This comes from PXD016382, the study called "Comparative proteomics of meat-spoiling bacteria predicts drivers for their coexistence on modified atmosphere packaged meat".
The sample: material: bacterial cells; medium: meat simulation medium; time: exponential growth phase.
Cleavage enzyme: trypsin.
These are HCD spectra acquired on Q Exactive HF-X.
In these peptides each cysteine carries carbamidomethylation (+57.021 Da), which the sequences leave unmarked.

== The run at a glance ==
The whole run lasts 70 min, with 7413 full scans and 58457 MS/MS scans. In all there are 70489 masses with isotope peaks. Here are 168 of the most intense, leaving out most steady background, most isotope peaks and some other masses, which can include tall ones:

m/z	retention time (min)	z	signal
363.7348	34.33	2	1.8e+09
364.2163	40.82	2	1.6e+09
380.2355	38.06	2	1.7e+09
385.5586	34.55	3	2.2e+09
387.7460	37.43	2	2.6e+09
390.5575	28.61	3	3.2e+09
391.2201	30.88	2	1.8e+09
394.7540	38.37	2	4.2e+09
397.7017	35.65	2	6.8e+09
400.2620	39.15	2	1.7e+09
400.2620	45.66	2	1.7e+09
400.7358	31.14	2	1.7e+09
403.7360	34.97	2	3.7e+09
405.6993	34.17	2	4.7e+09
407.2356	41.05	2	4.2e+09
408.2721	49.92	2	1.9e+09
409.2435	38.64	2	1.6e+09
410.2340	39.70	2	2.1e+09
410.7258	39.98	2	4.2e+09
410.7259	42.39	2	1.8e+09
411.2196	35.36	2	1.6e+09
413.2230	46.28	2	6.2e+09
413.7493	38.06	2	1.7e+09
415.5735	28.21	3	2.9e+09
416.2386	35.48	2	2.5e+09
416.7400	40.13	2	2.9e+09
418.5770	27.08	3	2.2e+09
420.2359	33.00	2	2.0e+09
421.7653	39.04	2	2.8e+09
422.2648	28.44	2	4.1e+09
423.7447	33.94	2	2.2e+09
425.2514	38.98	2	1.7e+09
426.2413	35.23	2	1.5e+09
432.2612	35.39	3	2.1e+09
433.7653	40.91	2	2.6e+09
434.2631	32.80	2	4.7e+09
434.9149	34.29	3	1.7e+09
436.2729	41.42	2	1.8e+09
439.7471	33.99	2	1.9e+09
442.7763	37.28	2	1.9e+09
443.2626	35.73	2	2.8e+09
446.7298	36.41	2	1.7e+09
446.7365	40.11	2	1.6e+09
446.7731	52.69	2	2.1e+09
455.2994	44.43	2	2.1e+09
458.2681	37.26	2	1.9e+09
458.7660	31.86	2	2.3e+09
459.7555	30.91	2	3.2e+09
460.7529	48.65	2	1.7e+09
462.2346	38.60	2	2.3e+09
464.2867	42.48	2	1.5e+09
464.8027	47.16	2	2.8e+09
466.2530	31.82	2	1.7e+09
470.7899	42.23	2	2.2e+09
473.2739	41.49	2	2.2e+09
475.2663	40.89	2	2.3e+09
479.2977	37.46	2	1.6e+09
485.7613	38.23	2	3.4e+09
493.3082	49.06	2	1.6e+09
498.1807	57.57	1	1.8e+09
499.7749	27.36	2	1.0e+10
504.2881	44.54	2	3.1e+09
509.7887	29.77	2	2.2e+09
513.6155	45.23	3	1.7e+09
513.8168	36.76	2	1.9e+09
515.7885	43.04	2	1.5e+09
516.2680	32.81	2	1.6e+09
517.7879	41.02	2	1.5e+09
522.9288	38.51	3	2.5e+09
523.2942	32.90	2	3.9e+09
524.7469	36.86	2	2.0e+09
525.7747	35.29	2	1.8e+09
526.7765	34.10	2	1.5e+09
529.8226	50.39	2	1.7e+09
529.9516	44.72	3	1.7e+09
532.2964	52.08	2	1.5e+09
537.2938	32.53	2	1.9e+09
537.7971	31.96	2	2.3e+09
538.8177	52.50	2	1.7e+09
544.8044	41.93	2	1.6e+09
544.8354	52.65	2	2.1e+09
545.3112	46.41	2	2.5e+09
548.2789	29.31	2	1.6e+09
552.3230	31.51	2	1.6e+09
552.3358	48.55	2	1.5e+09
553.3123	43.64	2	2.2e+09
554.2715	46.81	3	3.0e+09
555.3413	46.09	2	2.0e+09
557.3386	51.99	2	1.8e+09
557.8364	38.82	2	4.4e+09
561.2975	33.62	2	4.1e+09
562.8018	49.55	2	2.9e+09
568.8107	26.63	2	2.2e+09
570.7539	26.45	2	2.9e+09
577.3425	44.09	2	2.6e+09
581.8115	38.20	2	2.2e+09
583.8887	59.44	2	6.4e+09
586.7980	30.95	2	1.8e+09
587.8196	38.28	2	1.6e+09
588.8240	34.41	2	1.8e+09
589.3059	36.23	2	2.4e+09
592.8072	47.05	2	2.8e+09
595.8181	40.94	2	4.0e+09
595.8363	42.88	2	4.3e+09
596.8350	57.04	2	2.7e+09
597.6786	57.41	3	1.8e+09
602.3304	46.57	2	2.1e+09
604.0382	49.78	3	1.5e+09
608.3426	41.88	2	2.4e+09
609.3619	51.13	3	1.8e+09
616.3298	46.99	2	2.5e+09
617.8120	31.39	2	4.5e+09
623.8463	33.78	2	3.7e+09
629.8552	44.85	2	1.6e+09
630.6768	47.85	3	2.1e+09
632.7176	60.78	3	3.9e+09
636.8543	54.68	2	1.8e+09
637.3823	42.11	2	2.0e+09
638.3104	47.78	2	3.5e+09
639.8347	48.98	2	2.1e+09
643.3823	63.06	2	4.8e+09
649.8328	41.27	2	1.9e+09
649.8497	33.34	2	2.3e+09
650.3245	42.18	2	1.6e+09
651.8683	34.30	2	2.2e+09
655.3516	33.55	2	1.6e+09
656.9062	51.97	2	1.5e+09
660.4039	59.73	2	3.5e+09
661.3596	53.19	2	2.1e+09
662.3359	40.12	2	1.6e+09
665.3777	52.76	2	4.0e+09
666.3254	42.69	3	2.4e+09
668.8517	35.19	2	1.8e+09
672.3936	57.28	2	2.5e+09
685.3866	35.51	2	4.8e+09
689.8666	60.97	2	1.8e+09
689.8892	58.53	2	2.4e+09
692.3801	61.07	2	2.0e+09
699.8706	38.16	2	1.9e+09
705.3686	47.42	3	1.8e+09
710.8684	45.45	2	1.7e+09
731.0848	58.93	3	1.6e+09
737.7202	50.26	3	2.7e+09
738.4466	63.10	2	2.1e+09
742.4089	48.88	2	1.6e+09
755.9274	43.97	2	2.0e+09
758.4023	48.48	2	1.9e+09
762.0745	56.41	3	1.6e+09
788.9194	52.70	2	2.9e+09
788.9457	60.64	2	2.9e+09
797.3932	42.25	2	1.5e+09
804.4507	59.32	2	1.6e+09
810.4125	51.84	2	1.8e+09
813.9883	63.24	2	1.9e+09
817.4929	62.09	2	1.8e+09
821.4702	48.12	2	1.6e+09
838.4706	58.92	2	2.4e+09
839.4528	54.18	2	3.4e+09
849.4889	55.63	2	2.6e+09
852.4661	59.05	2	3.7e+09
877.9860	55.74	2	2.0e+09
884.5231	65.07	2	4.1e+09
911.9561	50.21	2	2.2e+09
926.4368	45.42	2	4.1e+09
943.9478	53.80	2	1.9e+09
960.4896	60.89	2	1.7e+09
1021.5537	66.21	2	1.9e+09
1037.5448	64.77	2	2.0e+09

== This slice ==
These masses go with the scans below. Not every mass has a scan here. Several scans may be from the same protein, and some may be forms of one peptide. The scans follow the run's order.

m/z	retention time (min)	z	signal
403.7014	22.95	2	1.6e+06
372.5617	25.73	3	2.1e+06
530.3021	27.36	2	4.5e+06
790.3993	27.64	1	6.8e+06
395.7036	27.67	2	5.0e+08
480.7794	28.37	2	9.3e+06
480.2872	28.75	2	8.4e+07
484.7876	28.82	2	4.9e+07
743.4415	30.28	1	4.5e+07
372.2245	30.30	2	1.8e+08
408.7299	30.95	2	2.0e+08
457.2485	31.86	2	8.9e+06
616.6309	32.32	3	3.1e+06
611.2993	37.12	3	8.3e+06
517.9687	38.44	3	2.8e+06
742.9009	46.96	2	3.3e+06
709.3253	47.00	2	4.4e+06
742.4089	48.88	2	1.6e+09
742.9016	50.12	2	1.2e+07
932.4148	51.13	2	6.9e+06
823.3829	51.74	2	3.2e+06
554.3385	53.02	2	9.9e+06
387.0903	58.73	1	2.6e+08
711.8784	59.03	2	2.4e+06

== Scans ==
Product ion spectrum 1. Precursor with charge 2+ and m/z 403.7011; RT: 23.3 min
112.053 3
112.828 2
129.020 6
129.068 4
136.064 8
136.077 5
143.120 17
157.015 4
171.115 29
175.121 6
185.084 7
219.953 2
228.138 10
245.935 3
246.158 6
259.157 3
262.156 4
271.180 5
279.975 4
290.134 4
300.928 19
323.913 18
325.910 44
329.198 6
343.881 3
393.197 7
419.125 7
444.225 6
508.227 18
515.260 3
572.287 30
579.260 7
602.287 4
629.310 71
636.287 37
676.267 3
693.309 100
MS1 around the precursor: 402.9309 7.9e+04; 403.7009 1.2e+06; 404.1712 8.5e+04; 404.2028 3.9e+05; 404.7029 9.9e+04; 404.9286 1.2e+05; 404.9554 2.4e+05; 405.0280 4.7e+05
Peak assignments:
* 175.121 = y1
* 246.158 = y2
* 393.197 = y3
* 508.227 = y4
* 579.260 = y5
* 290.134 = y5(2+)
* 636.287 = y6
* 693.309 = y7
* 171.115 = b2
* 228.138 = b3
* 329.198 = y3-CH4SO
* 444.225 = y4-CH4SO
* 572.287 = y6-CH4SO
* 629.310 = y7-CH4SO
* 143.120 = a2
* 129.068 = int. GA
Putative IDs:
1. LGGADM(ox)AR - high

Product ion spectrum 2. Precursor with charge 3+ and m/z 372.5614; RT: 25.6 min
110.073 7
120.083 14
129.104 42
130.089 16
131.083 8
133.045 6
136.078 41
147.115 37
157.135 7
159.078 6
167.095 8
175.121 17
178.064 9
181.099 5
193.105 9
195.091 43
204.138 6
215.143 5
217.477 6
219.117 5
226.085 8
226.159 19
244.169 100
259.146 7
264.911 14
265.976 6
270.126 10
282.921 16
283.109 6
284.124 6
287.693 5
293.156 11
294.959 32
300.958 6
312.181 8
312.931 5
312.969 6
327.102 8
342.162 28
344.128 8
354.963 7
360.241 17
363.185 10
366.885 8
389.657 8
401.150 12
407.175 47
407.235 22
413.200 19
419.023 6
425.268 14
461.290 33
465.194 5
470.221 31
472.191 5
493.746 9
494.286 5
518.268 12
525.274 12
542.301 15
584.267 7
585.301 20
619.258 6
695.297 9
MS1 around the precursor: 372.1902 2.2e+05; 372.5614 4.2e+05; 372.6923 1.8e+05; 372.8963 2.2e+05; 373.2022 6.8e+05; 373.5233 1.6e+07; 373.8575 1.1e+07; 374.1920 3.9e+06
Peak assignments:
* 175.121 = y1
* 360.241 = y3
* 461.290 = y4
* 287.693 = y5(2+)
* 494.286 = y9(2+)
* 542.301 = b5
* 407.235 = b8(2+)
* 525.274 = b5-NH3
* 366.885 = parent-NH3(3+)
Putative IDs:
1. KALNDLTGKR - fairly high
Probable second peptide in the scan: GHFAGNQYPK [z=3] - y1 147.115, b2 195.091, y2 244.169, b3 342.162, b4 413.200, b5 470.221, b6 584.267

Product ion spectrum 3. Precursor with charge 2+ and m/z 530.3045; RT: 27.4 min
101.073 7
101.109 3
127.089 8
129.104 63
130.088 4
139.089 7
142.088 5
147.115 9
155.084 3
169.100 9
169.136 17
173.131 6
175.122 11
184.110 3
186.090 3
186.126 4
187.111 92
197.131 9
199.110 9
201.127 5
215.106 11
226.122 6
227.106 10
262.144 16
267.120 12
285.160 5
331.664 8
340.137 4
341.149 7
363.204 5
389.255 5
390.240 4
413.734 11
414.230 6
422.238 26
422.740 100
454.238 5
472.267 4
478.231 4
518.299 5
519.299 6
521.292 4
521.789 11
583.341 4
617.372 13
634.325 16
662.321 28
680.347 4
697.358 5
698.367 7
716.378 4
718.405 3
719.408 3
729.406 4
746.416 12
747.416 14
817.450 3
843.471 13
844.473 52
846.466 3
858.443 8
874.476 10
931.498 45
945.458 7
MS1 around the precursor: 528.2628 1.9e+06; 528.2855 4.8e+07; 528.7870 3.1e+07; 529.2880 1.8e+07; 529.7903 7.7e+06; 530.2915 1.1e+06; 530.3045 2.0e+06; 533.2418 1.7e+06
Peak assignments:
* 175.122 = y1
* 389.255 = y3
* 518.299 = y4
* 617.372 = y5
* 746.416 = y6
* 817.450 = y7
* 874.476 = y8
* 931.498 = y9
* 186.126 = b2
* 169.100 = b2-NH3
* 226.122 = b3-NH3
* 101.109 = a1
* 521.292 = parent-H2O(2+)
* 521.789 = parent-NH3(2+)
Putative IDs:
1. KGGAEVETLR - high

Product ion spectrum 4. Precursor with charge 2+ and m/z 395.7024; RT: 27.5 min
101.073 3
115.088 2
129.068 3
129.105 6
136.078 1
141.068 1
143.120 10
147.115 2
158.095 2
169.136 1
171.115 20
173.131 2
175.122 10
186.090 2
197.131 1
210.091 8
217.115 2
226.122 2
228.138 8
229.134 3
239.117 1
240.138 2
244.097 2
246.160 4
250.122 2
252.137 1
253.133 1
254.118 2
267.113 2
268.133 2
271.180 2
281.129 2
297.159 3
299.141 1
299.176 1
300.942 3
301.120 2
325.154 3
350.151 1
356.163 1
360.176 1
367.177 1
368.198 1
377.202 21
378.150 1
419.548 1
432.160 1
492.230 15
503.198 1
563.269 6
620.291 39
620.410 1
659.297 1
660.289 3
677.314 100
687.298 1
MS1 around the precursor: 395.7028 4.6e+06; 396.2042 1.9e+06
Compared with scan 1, the neutral mass is about 16.00 Da lighter. Shared peaks include scan 1's b2, b3, y1 and y2. Moved by the same mass: that scan's y3 to 377.202, y4 to 492.230, y5 to 563.269, y6 to 620.291, y7 to 677.314.
Peak assignments:
* 175.122 = y1
* 246.160 = y2
* 377.202 = y3
* 492.230 = y4
* 563.269 = y5
* 620.291 = y6
* 677.314 = y7
* 171.115 = b2
* 228.138 = b3
* 299.176 = b4
* 158.095 = y1-NH3
* 229.134 = y2-NH3
* 360.176 = y3-NH3
* 659.297 = y7-H2O
* 660.289 = y7-NH3
* 143.120 = a2
* 271.180 = a4
* 101.073 = int. GA-CO
* 129.068 = int. GA
* 186.090 = int. GGA
* 244.097 = int. GAD
* 301.120 = int. GGAD
Putative IDs:
1. LGGADMAR - high

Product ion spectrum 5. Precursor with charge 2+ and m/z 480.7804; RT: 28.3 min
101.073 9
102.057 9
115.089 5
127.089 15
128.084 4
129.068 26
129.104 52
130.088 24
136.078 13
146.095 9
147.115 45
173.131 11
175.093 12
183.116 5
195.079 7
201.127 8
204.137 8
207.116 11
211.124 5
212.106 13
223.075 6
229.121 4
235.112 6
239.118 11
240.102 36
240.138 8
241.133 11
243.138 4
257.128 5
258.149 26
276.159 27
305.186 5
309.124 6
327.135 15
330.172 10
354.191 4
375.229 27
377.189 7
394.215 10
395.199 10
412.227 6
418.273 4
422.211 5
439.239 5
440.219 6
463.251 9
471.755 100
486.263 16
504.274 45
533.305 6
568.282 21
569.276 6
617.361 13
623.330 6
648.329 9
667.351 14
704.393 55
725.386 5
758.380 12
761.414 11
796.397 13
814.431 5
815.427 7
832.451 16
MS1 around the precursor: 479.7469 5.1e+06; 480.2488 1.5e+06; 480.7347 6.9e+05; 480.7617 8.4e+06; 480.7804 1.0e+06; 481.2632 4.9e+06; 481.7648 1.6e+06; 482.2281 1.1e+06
Peak assignments:
* 147.115 = y1
* 204.137 = y2
* 305.186 = y3
* 418.273 = y4
* 533.305 = y5
* 648.329 = y6
* 761.414 = y7
* 832.451 = y8
* 129.104 = y1-H2O
* 130.088 = y1-NH3
* 201.127 = y4-NH3(2+)
* 258.149 = y5-H2O(2+)
* 815.427 = y8-NH3
* 183.116 = b2-NH3
Putative IDs:
1. KALN(deam)DLTGK - high

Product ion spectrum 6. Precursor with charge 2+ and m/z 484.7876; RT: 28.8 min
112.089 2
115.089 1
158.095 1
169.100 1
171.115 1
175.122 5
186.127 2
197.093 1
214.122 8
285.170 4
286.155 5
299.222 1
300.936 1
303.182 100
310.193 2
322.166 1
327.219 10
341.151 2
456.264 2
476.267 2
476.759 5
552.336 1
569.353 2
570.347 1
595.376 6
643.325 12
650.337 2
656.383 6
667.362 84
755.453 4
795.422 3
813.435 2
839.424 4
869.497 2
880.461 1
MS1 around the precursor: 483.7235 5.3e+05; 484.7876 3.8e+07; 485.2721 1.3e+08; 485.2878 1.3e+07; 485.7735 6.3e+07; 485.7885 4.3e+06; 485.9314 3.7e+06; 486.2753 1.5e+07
Peak assignments:
* 456.264 = y4
* 569.353 = y5
* 656.383 = y6
* 755.453 = y7
* 869.497 = y8
* 214.122 = b2
* 197.093 = b2-NH3
* 186.127 = a2
Putative IDs:
1. VNVSIHTAK - fairly high

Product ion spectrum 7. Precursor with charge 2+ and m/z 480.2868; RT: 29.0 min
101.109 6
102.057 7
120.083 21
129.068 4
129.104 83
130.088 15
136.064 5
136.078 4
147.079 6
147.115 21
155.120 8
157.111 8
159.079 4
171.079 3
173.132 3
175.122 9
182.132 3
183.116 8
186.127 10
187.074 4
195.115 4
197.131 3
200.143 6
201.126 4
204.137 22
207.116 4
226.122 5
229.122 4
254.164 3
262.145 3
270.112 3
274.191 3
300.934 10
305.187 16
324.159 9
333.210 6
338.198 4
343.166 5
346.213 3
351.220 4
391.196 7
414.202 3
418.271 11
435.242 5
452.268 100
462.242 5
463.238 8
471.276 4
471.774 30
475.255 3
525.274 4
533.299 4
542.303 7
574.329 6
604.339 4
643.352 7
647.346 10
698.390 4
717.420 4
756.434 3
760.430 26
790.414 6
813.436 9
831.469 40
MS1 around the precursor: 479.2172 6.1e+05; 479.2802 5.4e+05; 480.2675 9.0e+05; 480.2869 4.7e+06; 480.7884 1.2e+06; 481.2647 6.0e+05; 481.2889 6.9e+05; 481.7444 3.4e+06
Compared with scan 5, the neutral mass is about 0.99 Da lighter. Shared peaks include that scan's y1, y2, y3, y4 and y5. Shifted by that mass: that scan's y6 to 647.346, y7 to 760.430, y8 to 831.469.
Peak assignments:
* 147.115 = y1
* 204.137 = y2
* 305.187 = y3
* 418.271 = y4
* 533.299 = y5
* 647.346 = y6
* 760.430 = y7
* 831.469 = y8
* 200.143 = b2
* 542.303 = b5
* 756.434 = b7
* 129.104 = y1-H2O
* 130.088 = y1-NH3
* 186.127 = y2-H2O
* 201.126 = y4-NH3(2+)
* 182.132 = b2-H2O
* 183.116 = b2-NH3
* 525.274 = b5-NH3
* 101.109 = a1
* 471.276 = parent-H2O(2+)
* 471.774 = parent-NH3(2+)
* 343.166 = int. LND
* 414.202 = int. ALND
Putative IDs:
1. KALNDLTGK - high

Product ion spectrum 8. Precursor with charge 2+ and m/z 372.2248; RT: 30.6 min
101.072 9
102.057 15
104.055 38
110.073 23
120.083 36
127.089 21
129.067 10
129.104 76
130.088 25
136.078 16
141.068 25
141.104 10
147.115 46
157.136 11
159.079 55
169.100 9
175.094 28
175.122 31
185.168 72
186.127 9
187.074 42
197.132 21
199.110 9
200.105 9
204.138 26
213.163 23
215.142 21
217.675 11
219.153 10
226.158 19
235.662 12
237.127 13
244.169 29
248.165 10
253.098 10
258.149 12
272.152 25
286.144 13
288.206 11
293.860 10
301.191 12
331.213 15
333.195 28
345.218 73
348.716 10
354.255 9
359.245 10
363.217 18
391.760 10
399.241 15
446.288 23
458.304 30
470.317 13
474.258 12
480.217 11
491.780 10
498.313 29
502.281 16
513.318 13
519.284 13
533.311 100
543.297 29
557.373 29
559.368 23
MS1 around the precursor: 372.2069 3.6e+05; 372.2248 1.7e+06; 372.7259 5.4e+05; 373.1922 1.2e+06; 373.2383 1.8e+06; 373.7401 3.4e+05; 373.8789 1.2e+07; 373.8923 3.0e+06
Peak assignments:
* 147.115 = y1
* 248.165 = y2
* 345.218 = y3
* 458.304 = y4
* 557.373 = y5
* 187.074 = b2
* 286.144 = b3
* 129.104 = y1-H2O
* 130.088 = y1-NH3
* 159.079 = a2
* 258.149 = a3
* 363.217 = parent-H2O(2+)
* 102.057 = immonium E
Putative IDs:
1. GEVLPTK - high

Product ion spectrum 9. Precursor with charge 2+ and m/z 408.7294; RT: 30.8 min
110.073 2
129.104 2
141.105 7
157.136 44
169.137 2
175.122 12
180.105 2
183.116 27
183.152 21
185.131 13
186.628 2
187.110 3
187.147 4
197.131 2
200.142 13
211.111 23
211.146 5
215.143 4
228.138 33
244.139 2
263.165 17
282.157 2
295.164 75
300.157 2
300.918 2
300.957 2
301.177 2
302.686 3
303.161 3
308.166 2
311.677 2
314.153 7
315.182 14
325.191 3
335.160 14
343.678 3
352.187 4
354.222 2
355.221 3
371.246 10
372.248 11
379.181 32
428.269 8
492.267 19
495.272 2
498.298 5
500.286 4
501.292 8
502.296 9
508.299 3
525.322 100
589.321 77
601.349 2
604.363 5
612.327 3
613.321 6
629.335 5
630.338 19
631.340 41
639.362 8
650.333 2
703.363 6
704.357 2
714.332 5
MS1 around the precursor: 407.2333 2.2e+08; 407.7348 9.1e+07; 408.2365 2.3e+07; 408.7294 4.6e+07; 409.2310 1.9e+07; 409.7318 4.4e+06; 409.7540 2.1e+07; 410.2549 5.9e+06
Peak assignments:
* 175.122 = y1
* 379.181 = y3
* 492.267 = y4
* 589.321 = y5
* 295.164 = y5(2+)
* 703.363 = y6
* 352.187 = y6(2+)
* 228.138 = b2
* 325.191 = b3
* 315.182 = y3-CH4SO
* 428.269 = y4-CH4SO
* 525.322 = y5-CH4SO
* 263.165 = y5-CH4SO(2+)
* 639.362 = y6-CH4SO
* 211.111 = b2-NH3
* 308.166 = b3-NH3
* 200.142 = a2
Putative IDs:
1. INPIGM(ox)R - high

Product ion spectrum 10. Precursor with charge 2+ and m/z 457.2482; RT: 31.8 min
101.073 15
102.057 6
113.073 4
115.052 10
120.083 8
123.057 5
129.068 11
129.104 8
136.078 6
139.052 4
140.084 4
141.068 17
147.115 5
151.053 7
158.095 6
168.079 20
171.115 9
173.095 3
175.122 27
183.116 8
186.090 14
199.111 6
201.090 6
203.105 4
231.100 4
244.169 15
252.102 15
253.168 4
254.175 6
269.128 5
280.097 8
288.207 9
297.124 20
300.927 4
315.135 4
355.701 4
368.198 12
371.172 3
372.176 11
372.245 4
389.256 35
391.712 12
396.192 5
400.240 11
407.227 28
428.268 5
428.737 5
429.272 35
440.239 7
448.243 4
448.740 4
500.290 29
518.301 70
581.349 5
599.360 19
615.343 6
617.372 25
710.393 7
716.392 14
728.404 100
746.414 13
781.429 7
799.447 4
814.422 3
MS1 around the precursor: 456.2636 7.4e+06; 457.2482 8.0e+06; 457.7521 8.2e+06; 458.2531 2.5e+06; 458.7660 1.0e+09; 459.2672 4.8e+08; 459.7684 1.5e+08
Relative to scan 3, the neutral mass is about 146.11 Da lighter. Recurring here: scan 3's y1, y3, y4 and y5.
Peak assignments:
* 175.122 = y1
* 288.207 = y2
* 389.256 = y3
* 518.301 = y4
* 617.372 = y5
* 728.404 = y6
* 799.447 = y7
* 428.737 = y8(2+)
* 115.052 = b2
* 186.090 = b3
* 297.124 = b4
* 396.192 = b5
* 500.290 = y4-H2O
* 599.360 = y5-H2O
* 710.393 = y6-H2O
* 355.701 = y6-H2O(2+)
* 781.429 = y7-H2O
* 391.712 = y7-NH3(2+)
* 168.079 = b3-H2O
* 158.095 = a3
* 269.128 = a4
* 368.198 = a5
* 448.243 = parent-H2O(2+)
* 101.073 = int. GA-CO
* 129.068 = int. GA
* 203.105 = int. ET-CO
* 231.100 = int. ET
* 102.057 = immonium E
Putative IDs:
1. GGAE(-h2o)VETLR - medium
2. GGAEVE(-h2o)TLR - very low

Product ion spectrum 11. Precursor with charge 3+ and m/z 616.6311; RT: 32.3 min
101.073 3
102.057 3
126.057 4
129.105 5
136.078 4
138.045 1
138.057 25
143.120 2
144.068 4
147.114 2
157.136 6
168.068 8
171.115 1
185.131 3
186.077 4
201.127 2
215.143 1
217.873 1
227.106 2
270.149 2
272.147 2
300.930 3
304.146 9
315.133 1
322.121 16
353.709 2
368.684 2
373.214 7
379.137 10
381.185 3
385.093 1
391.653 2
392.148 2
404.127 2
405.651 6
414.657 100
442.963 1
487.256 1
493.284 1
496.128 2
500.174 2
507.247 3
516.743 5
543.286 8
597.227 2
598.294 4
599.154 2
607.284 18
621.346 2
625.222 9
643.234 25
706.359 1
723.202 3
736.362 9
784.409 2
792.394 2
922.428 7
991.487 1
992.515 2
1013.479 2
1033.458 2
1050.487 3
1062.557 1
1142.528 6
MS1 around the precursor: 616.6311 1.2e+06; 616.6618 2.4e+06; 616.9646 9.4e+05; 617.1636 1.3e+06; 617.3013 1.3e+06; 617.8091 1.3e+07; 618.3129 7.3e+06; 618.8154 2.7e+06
Peak assignments:
* 147.114 = y1
* 381.185 = y3
* 607.284 = y5
* 304.146 = y5(2+)
* 706.359 = y6
* 493.284 = b4
* 621.346 = b5
* 784.409 = b6
* 1013.479 = b8
* 507.247 = b8(2+)
* 1142.528 = b9
* 129.105 = y1-H2O
* 543.286 = y5-CH4SO
* 272.147 = y5-CH4SO(2+)
* 101.073 = immonium Q
* 102.057 = immonium E
* 136.078 = immonium Y
Putative IDs:
1. IIHEQYNDEVPESM(ox)K - fairly high

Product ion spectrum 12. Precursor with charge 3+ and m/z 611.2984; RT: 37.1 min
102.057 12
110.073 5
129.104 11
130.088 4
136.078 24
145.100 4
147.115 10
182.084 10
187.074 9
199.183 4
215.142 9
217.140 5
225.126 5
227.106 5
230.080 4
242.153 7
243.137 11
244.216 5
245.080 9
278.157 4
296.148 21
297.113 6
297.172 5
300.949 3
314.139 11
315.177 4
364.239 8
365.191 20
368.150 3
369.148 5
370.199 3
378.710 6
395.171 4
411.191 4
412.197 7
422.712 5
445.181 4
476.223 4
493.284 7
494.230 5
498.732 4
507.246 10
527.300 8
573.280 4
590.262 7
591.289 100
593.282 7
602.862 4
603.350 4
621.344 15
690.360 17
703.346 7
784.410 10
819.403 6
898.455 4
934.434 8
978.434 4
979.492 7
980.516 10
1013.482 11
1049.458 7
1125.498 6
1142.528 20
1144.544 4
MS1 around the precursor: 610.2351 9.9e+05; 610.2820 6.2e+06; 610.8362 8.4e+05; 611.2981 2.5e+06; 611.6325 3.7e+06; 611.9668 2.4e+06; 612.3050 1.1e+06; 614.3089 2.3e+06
Compared with scan 11, the neutral mass is about 16.00 Da lighter. The peaks in common include that scan's b4, b5, b6, b8, b8(2+), b9 and y1. Moved by the same mass, divided by the ion's charge: that scan's y3 to 365.191, y5 to 591.289, y5(2+) to 296.148, y6 to 690.360.
Peak assignments:
* 147.115 = y1
* 278.157 = y2
* 365.191 = y3
* 494.230 = y4
* 591.289 = y5
* 296.148 = y5(2+)
* 690.360 = y6
* 819.403 = y7
* 934.434 = y8
* 364.239 = b3
* 493.284 = b4
* 621.344 = b5
* 784.410 = b6
* 898.455 = b7
* 1013.482 = b8
* 507.246 = b8(2+)
* 1142.528 = b9
* 129.104 = y1-H2O
* 130.088 = y1-NH3
* 476.223 = y4-H2O
* 573.280 = y5-H2O
* 498.732 = b8-NH3(2+)
* 1125.498 = b9-NH3
* 199.183 = a2
* 227.106 = int. PE
* 230.080 = int. ND
* 245.080 = int. DE
* 314.139 = int. PES
* 395.171 = int. HEQ
* 445.181 = int. PESM
* 102.057 = immonium E
* 110.073 = immonium H
* 136.078 = immonium Y
Putative IDs:
1. IIHEQYNDEVPESMK - high

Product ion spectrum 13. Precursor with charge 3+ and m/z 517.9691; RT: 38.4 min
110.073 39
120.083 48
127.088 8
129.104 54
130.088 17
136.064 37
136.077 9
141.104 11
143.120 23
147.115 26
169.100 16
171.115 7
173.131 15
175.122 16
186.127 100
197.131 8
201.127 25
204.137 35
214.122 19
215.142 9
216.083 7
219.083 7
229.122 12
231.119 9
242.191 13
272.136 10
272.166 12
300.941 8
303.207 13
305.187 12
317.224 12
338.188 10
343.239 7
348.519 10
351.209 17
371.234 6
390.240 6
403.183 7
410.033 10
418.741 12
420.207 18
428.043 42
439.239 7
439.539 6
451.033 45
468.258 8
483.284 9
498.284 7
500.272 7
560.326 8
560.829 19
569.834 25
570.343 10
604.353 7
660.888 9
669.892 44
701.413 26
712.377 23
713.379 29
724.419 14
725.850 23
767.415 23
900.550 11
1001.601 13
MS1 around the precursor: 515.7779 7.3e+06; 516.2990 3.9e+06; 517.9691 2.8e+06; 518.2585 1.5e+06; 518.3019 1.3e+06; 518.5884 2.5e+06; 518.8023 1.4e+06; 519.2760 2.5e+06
Peak assignments:
* 147.115 = y1
* 204.137 = y2
* 317.224 = y3
* 604.353 = y6
* 701.413 = y7
* 351.209 = y7(2+)
* 900.550 = y9
* 1001.601 = y10
* 569.834 = y11(2+)
* 669.892 = y13(2+)
* 214.122 = b2
* 129.104 = y1-H2O
* 130.088 = y1-NH3
* 560.829 = y11-H2O(2+)
* 660.888 = y13-H2O(2+)
* 186.127 = a2
* 338.188 = int. SIH
* 439.239 = int. SIHT
* 498.284 = int. PGMVI
* 110.073 = immonium H
Putative IDs:
1. NVSIHTAKPGMVIGK - high

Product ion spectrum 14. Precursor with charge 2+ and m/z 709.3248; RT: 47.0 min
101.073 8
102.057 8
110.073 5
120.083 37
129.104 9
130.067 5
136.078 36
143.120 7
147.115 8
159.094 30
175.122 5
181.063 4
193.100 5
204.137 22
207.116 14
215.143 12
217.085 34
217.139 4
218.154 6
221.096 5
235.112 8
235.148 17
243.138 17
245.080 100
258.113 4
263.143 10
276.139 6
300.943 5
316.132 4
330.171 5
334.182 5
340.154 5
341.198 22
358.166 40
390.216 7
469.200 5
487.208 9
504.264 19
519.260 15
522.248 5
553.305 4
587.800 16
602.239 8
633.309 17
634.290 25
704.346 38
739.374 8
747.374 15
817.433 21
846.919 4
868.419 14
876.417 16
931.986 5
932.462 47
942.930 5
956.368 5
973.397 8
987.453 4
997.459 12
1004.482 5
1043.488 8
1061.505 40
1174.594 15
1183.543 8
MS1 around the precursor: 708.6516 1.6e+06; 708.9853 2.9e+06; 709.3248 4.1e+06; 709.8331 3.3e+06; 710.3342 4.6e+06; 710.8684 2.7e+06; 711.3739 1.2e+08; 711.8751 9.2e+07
Peak assignments:
* 147.115 = y1
* 204.137 = y2
* 553.305 = y5
* 739.374 = y7
* 868.419 = y8
* 997.459 = y9
* 1183.543 = y10
* 235.112 = b2
* 129.104 = y1-H2O
* 334.182 = y3-NH3
* 207.116 = a2
* 102.057 = immonium E
* 120.083 = immonium F
* 136.078 = immonium Y
* 159.094 = immonium W
Putative IDs:
1. YAWEEADTTFGK - fairly high

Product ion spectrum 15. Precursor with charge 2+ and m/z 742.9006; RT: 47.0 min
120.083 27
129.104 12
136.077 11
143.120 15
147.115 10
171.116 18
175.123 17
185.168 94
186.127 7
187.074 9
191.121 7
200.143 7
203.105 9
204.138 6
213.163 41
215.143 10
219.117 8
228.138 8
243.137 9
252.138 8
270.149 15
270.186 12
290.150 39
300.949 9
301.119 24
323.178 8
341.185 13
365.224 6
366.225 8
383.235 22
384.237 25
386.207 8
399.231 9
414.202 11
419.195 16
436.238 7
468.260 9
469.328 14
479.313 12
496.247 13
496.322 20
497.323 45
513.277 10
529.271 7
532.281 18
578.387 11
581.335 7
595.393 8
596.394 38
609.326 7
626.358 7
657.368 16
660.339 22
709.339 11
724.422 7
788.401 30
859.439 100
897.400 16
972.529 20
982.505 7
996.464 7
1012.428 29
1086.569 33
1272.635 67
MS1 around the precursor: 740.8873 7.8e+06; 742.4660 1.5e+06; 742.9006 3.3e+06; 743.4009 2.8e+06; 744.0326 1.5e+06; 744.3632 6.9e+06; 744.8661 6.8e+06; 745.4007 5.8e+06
Peak assignments:
* 175.123 = y1
* 290.150 = y2
* 419.195 = y3
* 532.281 = y4
* 660.339 = y5
* 788.401 = y6
* 859.439 = y7
* 972.529 = y8
* 1086.569 = y9
* 1272.635 = y11
* 213.163 = b2
* 270.186 = b3
* 399.231 = b4
* 513.277 = b5
* 626.358 = b6
* 496.247 = b5-NH3
* 185.168 = a2
* 187.074 = int. GE
* 200.143 = int. NI-CO
* 215.143 = int. LE-CO
* 228.138 = int. NI
* 243.137 = int. LE
* 301.119 = int. GEN
* 414.202 = int. GENI
Putative IDs:
1. LVGENIAQQLEN(deam)R - high

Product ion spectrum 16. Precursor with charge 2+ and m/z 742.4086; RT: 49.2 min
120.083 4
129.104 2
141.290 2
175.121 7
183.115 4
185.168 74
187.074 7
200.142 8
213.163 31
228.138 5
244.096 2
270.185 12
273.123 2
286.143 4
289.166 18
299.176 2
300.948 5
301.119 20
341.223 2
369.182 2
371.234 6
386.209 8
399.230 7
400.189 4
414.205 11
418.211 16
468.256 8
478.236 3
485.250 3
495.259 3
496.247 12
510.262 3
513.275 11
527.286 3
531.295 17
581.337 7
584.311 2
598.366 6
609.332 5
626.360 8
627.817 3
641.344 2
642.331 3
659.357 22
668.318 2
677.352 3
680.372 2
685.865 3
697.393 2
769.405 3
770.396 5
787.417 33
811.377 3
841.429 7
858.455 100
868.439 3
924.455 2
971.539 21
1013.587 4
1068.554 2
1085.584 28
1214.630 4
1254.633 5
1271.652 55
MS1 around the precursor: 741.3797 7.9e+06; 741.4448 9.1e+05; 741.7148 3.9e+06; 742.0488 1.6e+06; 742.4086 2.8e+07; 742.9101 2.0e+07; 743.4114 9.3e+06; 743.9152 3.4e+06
Compared with scan 15, this peptide measures about 0.98 Da lighter. Shared peaks include that scan's b2, b3, b4, b5, b6 and y1. Shifted by that mass: that scan's y2 to 289.166, y3 to 418.211, y4 to 531.295, y5 to 659.357, y6 to 787.417.
Peak assignments:
* 175.121 = y1
* 289.166 = y2
* 418.211 = y3
* 531.295 = y4
* 659.357 = y5
* 787.417 = y6
* 858.455 = y7
* 971.539 = y8
* 1085.584 = y9
* 1214.630 = y10
* 1271.652 = y11
* 685.865 = y12(2+)
* 213.163 = b2
* 270.185 = b3
* 399.230 = b4
* 513.275 = b5
* 626.360 = b6
* 697.393 = b7
* 641.344 = y5-H2O
* 642.331 = y5-NH3
* 769.405 = y6-H2O
* 770.396 = y6-NH3
* 841.429 = y7-NH3
* 1068.554 = y9-NH3
* 1254.633 = y11-NH3
* 627.817 = y11-NH3(2+)
* 677.352 = y12-NH3(2+)
* 495.259 = b5-H2O
* 496.247 = b5-NH3
* 609.332 = b6-NH3
* 680.372 = b7-NH3
* 185.168 = a2
* 371.234 = a4
* 598.366 = a6
* 187.074 = int. GE
* 200.142 = int. NI-CO
* 228.138 = int. NI
* 244.096 = int. EN
* 286.143 = int. VGE
* 299.176 = int. NIA
* 301.119 = int. GEN
* 400.189 = int. VGEN
* 414.205 = int. GENI
Putative IDs:
1. LVGENIAQQLENR - high

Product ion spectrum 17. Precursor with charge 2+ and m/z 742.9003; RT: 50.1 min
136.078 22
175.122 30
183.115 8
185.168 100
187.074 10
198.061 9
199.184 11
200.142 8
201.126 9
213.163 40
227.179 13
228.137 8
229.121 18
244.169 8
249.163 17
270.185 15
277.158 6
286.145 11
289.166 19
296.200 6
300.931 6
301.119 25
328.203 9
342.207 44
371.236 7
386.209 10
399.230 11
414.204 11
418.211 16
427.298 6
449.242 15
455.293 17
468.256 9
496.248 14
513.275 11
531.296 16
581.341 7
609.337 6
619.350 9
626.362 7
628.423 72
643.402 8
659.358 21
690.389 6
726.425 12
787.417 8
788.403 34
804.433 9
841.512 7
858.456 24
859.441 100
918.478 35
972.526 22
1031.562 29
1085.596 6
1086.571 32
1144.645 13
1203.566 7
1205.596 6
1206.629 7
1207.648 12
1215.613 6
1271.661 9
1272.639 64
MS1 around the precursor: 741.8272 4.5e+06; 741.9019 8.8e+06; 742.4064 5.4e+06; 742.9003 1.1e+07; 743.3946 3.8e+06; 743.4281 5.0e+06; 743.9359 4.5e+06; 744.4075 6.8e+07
The same precursor as scan 15, but 3 min later. A modification may sit on another residue here, which would move the fragments between the two sites. The peaks in common include scan 15's b5, b6, y1, y6, y7, y8, y9 and y11.
Peak assignments:
* 175.122 = y1
* 289.166 = y2
* 418.211 = y3
* 531.296 = y4
* 659.358 = y5
* 788.403 = y6
* 859.441 = y7
* 972.526 = y8
* 1086.571 = y9
* 1215.613 = y10
* 1272.639 = y11
* 213.163 = b2
* 270.185 = b3
* 399.230 = b4
* 513.275 = b5
* 626.362 = b6
* 496.248 = b5-NH3
* 609.337 = b6-NH3
* 185.168 = a2
* 371.236 = a4
* 187.074 = int. GE
* 200.142 = int. NI-CO
* 228.137 = int. NI
* 286.145 = int. VGE
* 301.119 = int. GEN
* 414.204 = int. GENI
Putative IDs:
1. LVGENIAQ(deam)QLENR - fairly high

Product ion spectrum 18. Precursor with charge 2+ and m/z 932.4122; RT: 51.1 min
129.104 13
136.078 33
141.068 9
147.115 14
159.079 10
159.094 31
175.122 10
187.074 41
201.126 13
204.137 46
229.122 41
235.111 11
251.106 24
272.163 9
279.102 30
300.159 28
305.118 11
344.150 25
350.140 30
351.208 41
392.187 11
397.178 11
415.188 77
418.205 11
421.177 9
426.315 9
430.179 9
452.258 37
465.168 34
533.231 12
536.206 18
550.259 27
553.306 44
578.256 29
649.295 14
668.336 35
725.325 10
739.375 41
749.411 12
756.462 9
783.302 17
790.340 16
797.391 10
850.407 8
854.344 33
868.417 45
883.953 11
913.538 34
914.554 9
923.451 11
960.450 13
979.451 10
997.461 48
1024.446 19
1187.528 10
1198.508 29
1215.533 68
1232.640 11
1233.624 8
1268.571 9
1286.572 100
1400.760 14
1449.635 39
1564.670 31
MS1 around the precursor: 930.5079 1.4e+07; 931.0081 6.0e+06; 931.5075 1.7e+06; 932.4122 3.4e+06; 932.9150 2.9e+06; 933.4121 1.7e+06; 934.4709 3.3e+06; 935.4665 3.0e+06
Compared with scan 14, the neutral mass is about 446.17 Da heavier. Shared peaks include that scan's y1, y2, y5, y7, y8 and y9.
Peak assignments:
* 147.115 = y1
* 204.137 = y2
* 351.208 = y3
* 452.258 = y4
* 553.306 = y5
* 668.336 = y6
* 739.375 = y7
* 868.417 = y8
* 997.461 = y9
* 1215.533 = y10
* 1286.572 = y11
* 1449.635 = y12
* 725.325 = y12(2+)
* 1564.670 = y13
* 187.074 = b2
* 300.159 = b3
* 415.188 = b4
* 578.256 = b5
* 649.295 = b6
* 129.104 = y1-H2O
* 850.407 = y8-H2O
* 979.451 = y9-H2O
* 1198.508 = y10-NH3
* 1268.571 = y11-H2O
* 397.178 = b4-H2O
* 159.079 = a2
* 272.163 = a3
* 550.259 = a5
* 201.126 = int. DI-CO
* 229.122 = int. DI
* 235.111 = int. YA
* 251.106 = int. DY-CO
* 279.102 = int. DY
* 344.150 = int. DID
* 350.140 = int. DYA
* 392.187 = int. IDY
* 136.078 = immonium Y
* 159.094 = immonium W
Putative IDs:
1. ADIDYAW(diox)EEADTTFGK - fairly high

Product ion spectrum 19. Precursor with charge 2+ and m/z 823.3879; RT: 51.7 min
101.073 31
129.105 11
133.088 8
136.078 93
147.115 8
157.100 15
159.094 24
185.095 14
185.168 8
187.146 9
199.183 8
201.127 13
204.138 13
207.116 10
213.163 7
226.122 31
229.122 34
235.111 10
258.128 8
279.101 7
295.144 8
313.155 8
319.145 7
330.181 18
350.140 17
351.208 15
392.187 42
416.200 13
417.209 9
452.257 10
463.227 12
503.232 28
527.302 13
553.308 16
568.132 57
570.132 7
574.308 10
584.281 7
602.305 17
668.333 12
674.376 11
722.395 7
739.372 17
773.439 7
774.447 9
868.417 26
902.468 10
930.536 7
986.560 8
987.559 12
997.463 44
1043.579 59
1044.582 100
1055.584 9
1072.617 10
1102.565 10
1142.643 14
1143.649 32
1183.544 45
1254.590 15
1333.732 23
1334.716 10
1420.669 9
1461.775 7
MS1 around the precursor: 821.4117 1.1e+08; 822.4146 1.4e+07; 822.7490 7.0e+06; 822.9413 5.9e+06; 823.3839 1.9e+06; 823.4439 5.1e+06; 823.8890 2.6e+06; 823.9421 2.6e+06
Compared with scan 14, this peptide measures about 228.13 Da heavier. Recurring here: scan 14's y1, y2, y5, y7, y8, y9 and y10. Shifted by that mass: that scan's b2 to 463.227 (b4 here).
Peak assignments:
* 147.115 = y1
* 204.138 = y2
* 351.208 = y3
* 452.257 = y4
* 553.308 = y5
* 668.333 = y6
* 739.372 = y7
* 868.417 = y8
* 997.463 = y9
* 1183.544 = y10
* 1254.590 = y11
* 229.122 = b2
* 392.187 = b3
* 463.227 = b4
* 129.105 = y1-H2O
* 201.127 = a2
* 350.140 = int. DYA
* 136.078 = immonium Y
* 159.094 = immonium W
Putative IDs:
1. IDYAWEEADTTFGK - high

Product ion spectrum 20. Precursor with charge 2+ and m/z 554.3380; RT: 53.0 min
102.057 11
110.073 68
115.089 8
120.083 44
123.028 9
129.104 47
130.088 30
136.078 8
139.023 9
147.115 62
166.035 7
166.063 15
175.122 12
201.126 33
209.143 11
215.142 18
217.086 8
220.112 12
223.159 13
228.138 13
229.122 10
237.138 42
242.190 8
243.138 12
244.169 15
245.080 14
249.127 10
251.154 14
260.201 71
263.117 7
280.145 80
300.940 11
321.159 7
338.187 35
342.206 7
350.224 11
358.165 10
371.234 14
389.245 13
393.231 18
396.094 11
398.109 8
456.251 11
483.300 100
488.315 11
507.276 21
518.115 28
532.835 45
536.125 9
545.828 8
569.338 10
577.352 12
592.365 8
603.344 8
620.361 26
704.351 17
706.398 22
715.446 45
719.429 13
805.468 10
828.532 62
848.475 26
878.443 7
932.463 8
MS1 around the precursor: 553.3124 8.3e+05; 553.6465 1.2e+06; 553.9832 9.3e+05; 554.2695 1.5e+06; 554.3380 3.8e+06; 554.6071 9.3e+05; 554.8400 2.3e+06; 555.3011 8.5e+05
Peak assignments:
* 147.115 = y1
* 260.201 = y2
* 389.245 = y3
* 488.315 = y4
* 715.446 = y6
* 828.532 = y7
* 483.300 = y8(2+)
* 280.145 = b2
* 393.231 = b3
* 507.276 = b4
* 620.361 = b5
* 719.429 = b6
* 848.475 = b7
* 129.104 = y1-H2O
* 130.088 = y1-NH3
* 242.190 = y2-H2O
* 371.234 = y3-H2O
* 115.089 = a1
* 592.365 = a5
* 545.828 = parent-NH3(2+)
* 201.126 = int. VE-CO
* 215.142 = int. EI-CO
* 223.159 = int. HI-CO
* 228.138 = int. IN
* 229.122 = int. VE
* 243.138 = int. EI
* 251.154 = int. HI
* 342.206 = int. IVE
* 456.251 = int. NIVE
* 102.057 = immonium E
* 110.073 = immonium H
Putative IDs:
1. (carb)-VHINIVEIK - fairly high

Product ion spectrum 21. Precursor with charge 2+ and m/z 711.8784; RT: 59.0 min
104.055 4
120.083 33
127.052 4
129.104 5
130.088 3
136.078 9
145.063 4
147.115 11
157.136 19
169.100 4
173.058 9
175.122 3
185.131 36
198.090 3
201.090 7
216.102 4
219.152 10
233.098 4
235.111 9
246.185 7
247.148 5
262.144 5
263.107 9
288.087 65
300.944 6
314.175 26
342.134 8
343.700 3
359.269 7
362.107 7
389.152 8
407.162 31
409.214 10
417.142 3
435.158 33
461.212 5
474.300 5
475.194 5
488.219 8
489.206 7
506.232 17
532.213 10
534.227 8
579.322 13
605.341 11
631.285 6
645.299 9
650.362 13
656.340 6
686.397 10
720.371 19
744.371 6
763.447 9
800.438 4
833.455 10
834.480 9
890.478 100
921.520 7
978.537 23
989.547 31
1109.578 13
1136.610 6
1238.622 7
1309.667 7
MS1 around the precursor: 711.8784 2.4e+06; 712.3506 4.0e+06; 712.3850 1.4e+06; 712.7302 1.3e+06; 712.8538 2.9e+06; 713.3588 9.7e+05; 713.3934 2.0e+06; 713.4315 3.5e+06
Peak assignments:
* 147.115 = y1
* 262.144 = y2
* 409.214 = y3
* 579.322 = y5
* 650.362 = y6
* 763.447 = y7
* 834.480 = y8
* 921.520 = y9
* 978.537 = y10
* 1109.578 = y11
* 1238.622 = y12
* 1309.667 = y13
* 185.131 = b2
* 314.175 = b3
* 129.104 = y1-H2O
* 130.088 = y1-NH3
* 157.136 = a2
* 198.090 = int. GSA-H2O
* 216.102 = int. GSA
* 389.152 = int. AEMG
* 104.055 = immonium M
* 120.083 = immonium F
Putative IDs:
1. IAEMGSALAGIFDK - high

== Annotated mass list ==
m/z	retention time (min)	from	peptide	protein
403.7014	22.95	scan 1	LGGADM(ox)AR	rpsC
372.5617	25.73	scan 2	KALNDLTGKR	rpsC
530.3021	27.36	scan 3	KGGAEVETLR	rpsC
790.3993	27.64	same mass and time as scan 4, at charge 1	LGGADMAR	rpsC
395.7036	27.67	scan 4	LGGADMAR	rpsC
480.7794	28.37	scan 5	KALN(deam)DLTGK	rpsC
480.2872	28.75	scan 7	KALNDLTGK	rpsC
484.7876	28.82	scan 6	VNVSIHTAK	rpsC
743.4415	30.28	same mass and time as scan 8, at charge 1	GEVLPTK	rpsC
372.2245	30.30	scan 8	GEVLPTK	rpsC
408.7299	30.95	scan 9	INPIGM(ox)R	rpsC
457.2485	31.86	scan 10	GGAE(-h2o)VETLR (site uncertain)	rpsC
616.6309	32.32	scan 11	IIHEQYNDEVPESM(ox)K	nth
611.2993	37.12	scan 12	IIHEQYNDEVPESMK	nth
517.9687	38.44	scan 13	NVSIHTAKPGMVIGK	rpsC
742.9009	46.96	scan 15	LVGENIAQQLEN(deam)R	rpsC
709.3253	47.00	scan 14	YAWEEADTTFGK	rpsC
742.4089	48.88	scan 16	LVGENIAQQLENR	rpsC
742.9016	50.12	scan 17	LVGENIAQ(deam)QLENR	rpsC
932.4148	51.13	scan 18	ADIDYAW(diox)EEADTTFGK	rpsC
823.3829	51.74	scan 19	IDYAWEEADTTFGK	rpsC
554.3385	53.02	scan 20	(carb)-VHINIVEIK	rpsC
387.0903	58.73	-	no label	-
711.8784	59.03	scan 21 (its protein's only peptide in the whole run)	IAEMGSALAGIFDK	Phage tail tape measure protein (A0A1D2LT90) (rests on one peptide)

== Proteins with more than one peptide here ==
- Scans 1, 2, 3, 4, 5, 6, 7, 8, 9, 10, 13, 14, 15, 16, 17, 18, 19 and 20: 14 peptides of Small ribosomal subunit protein uS3 (rpsC, A0A1D2KUI7). These scans cover residues 5-11, 63-106, 114-126, 156-163, 179-194 and 204-210 of its 220 residues.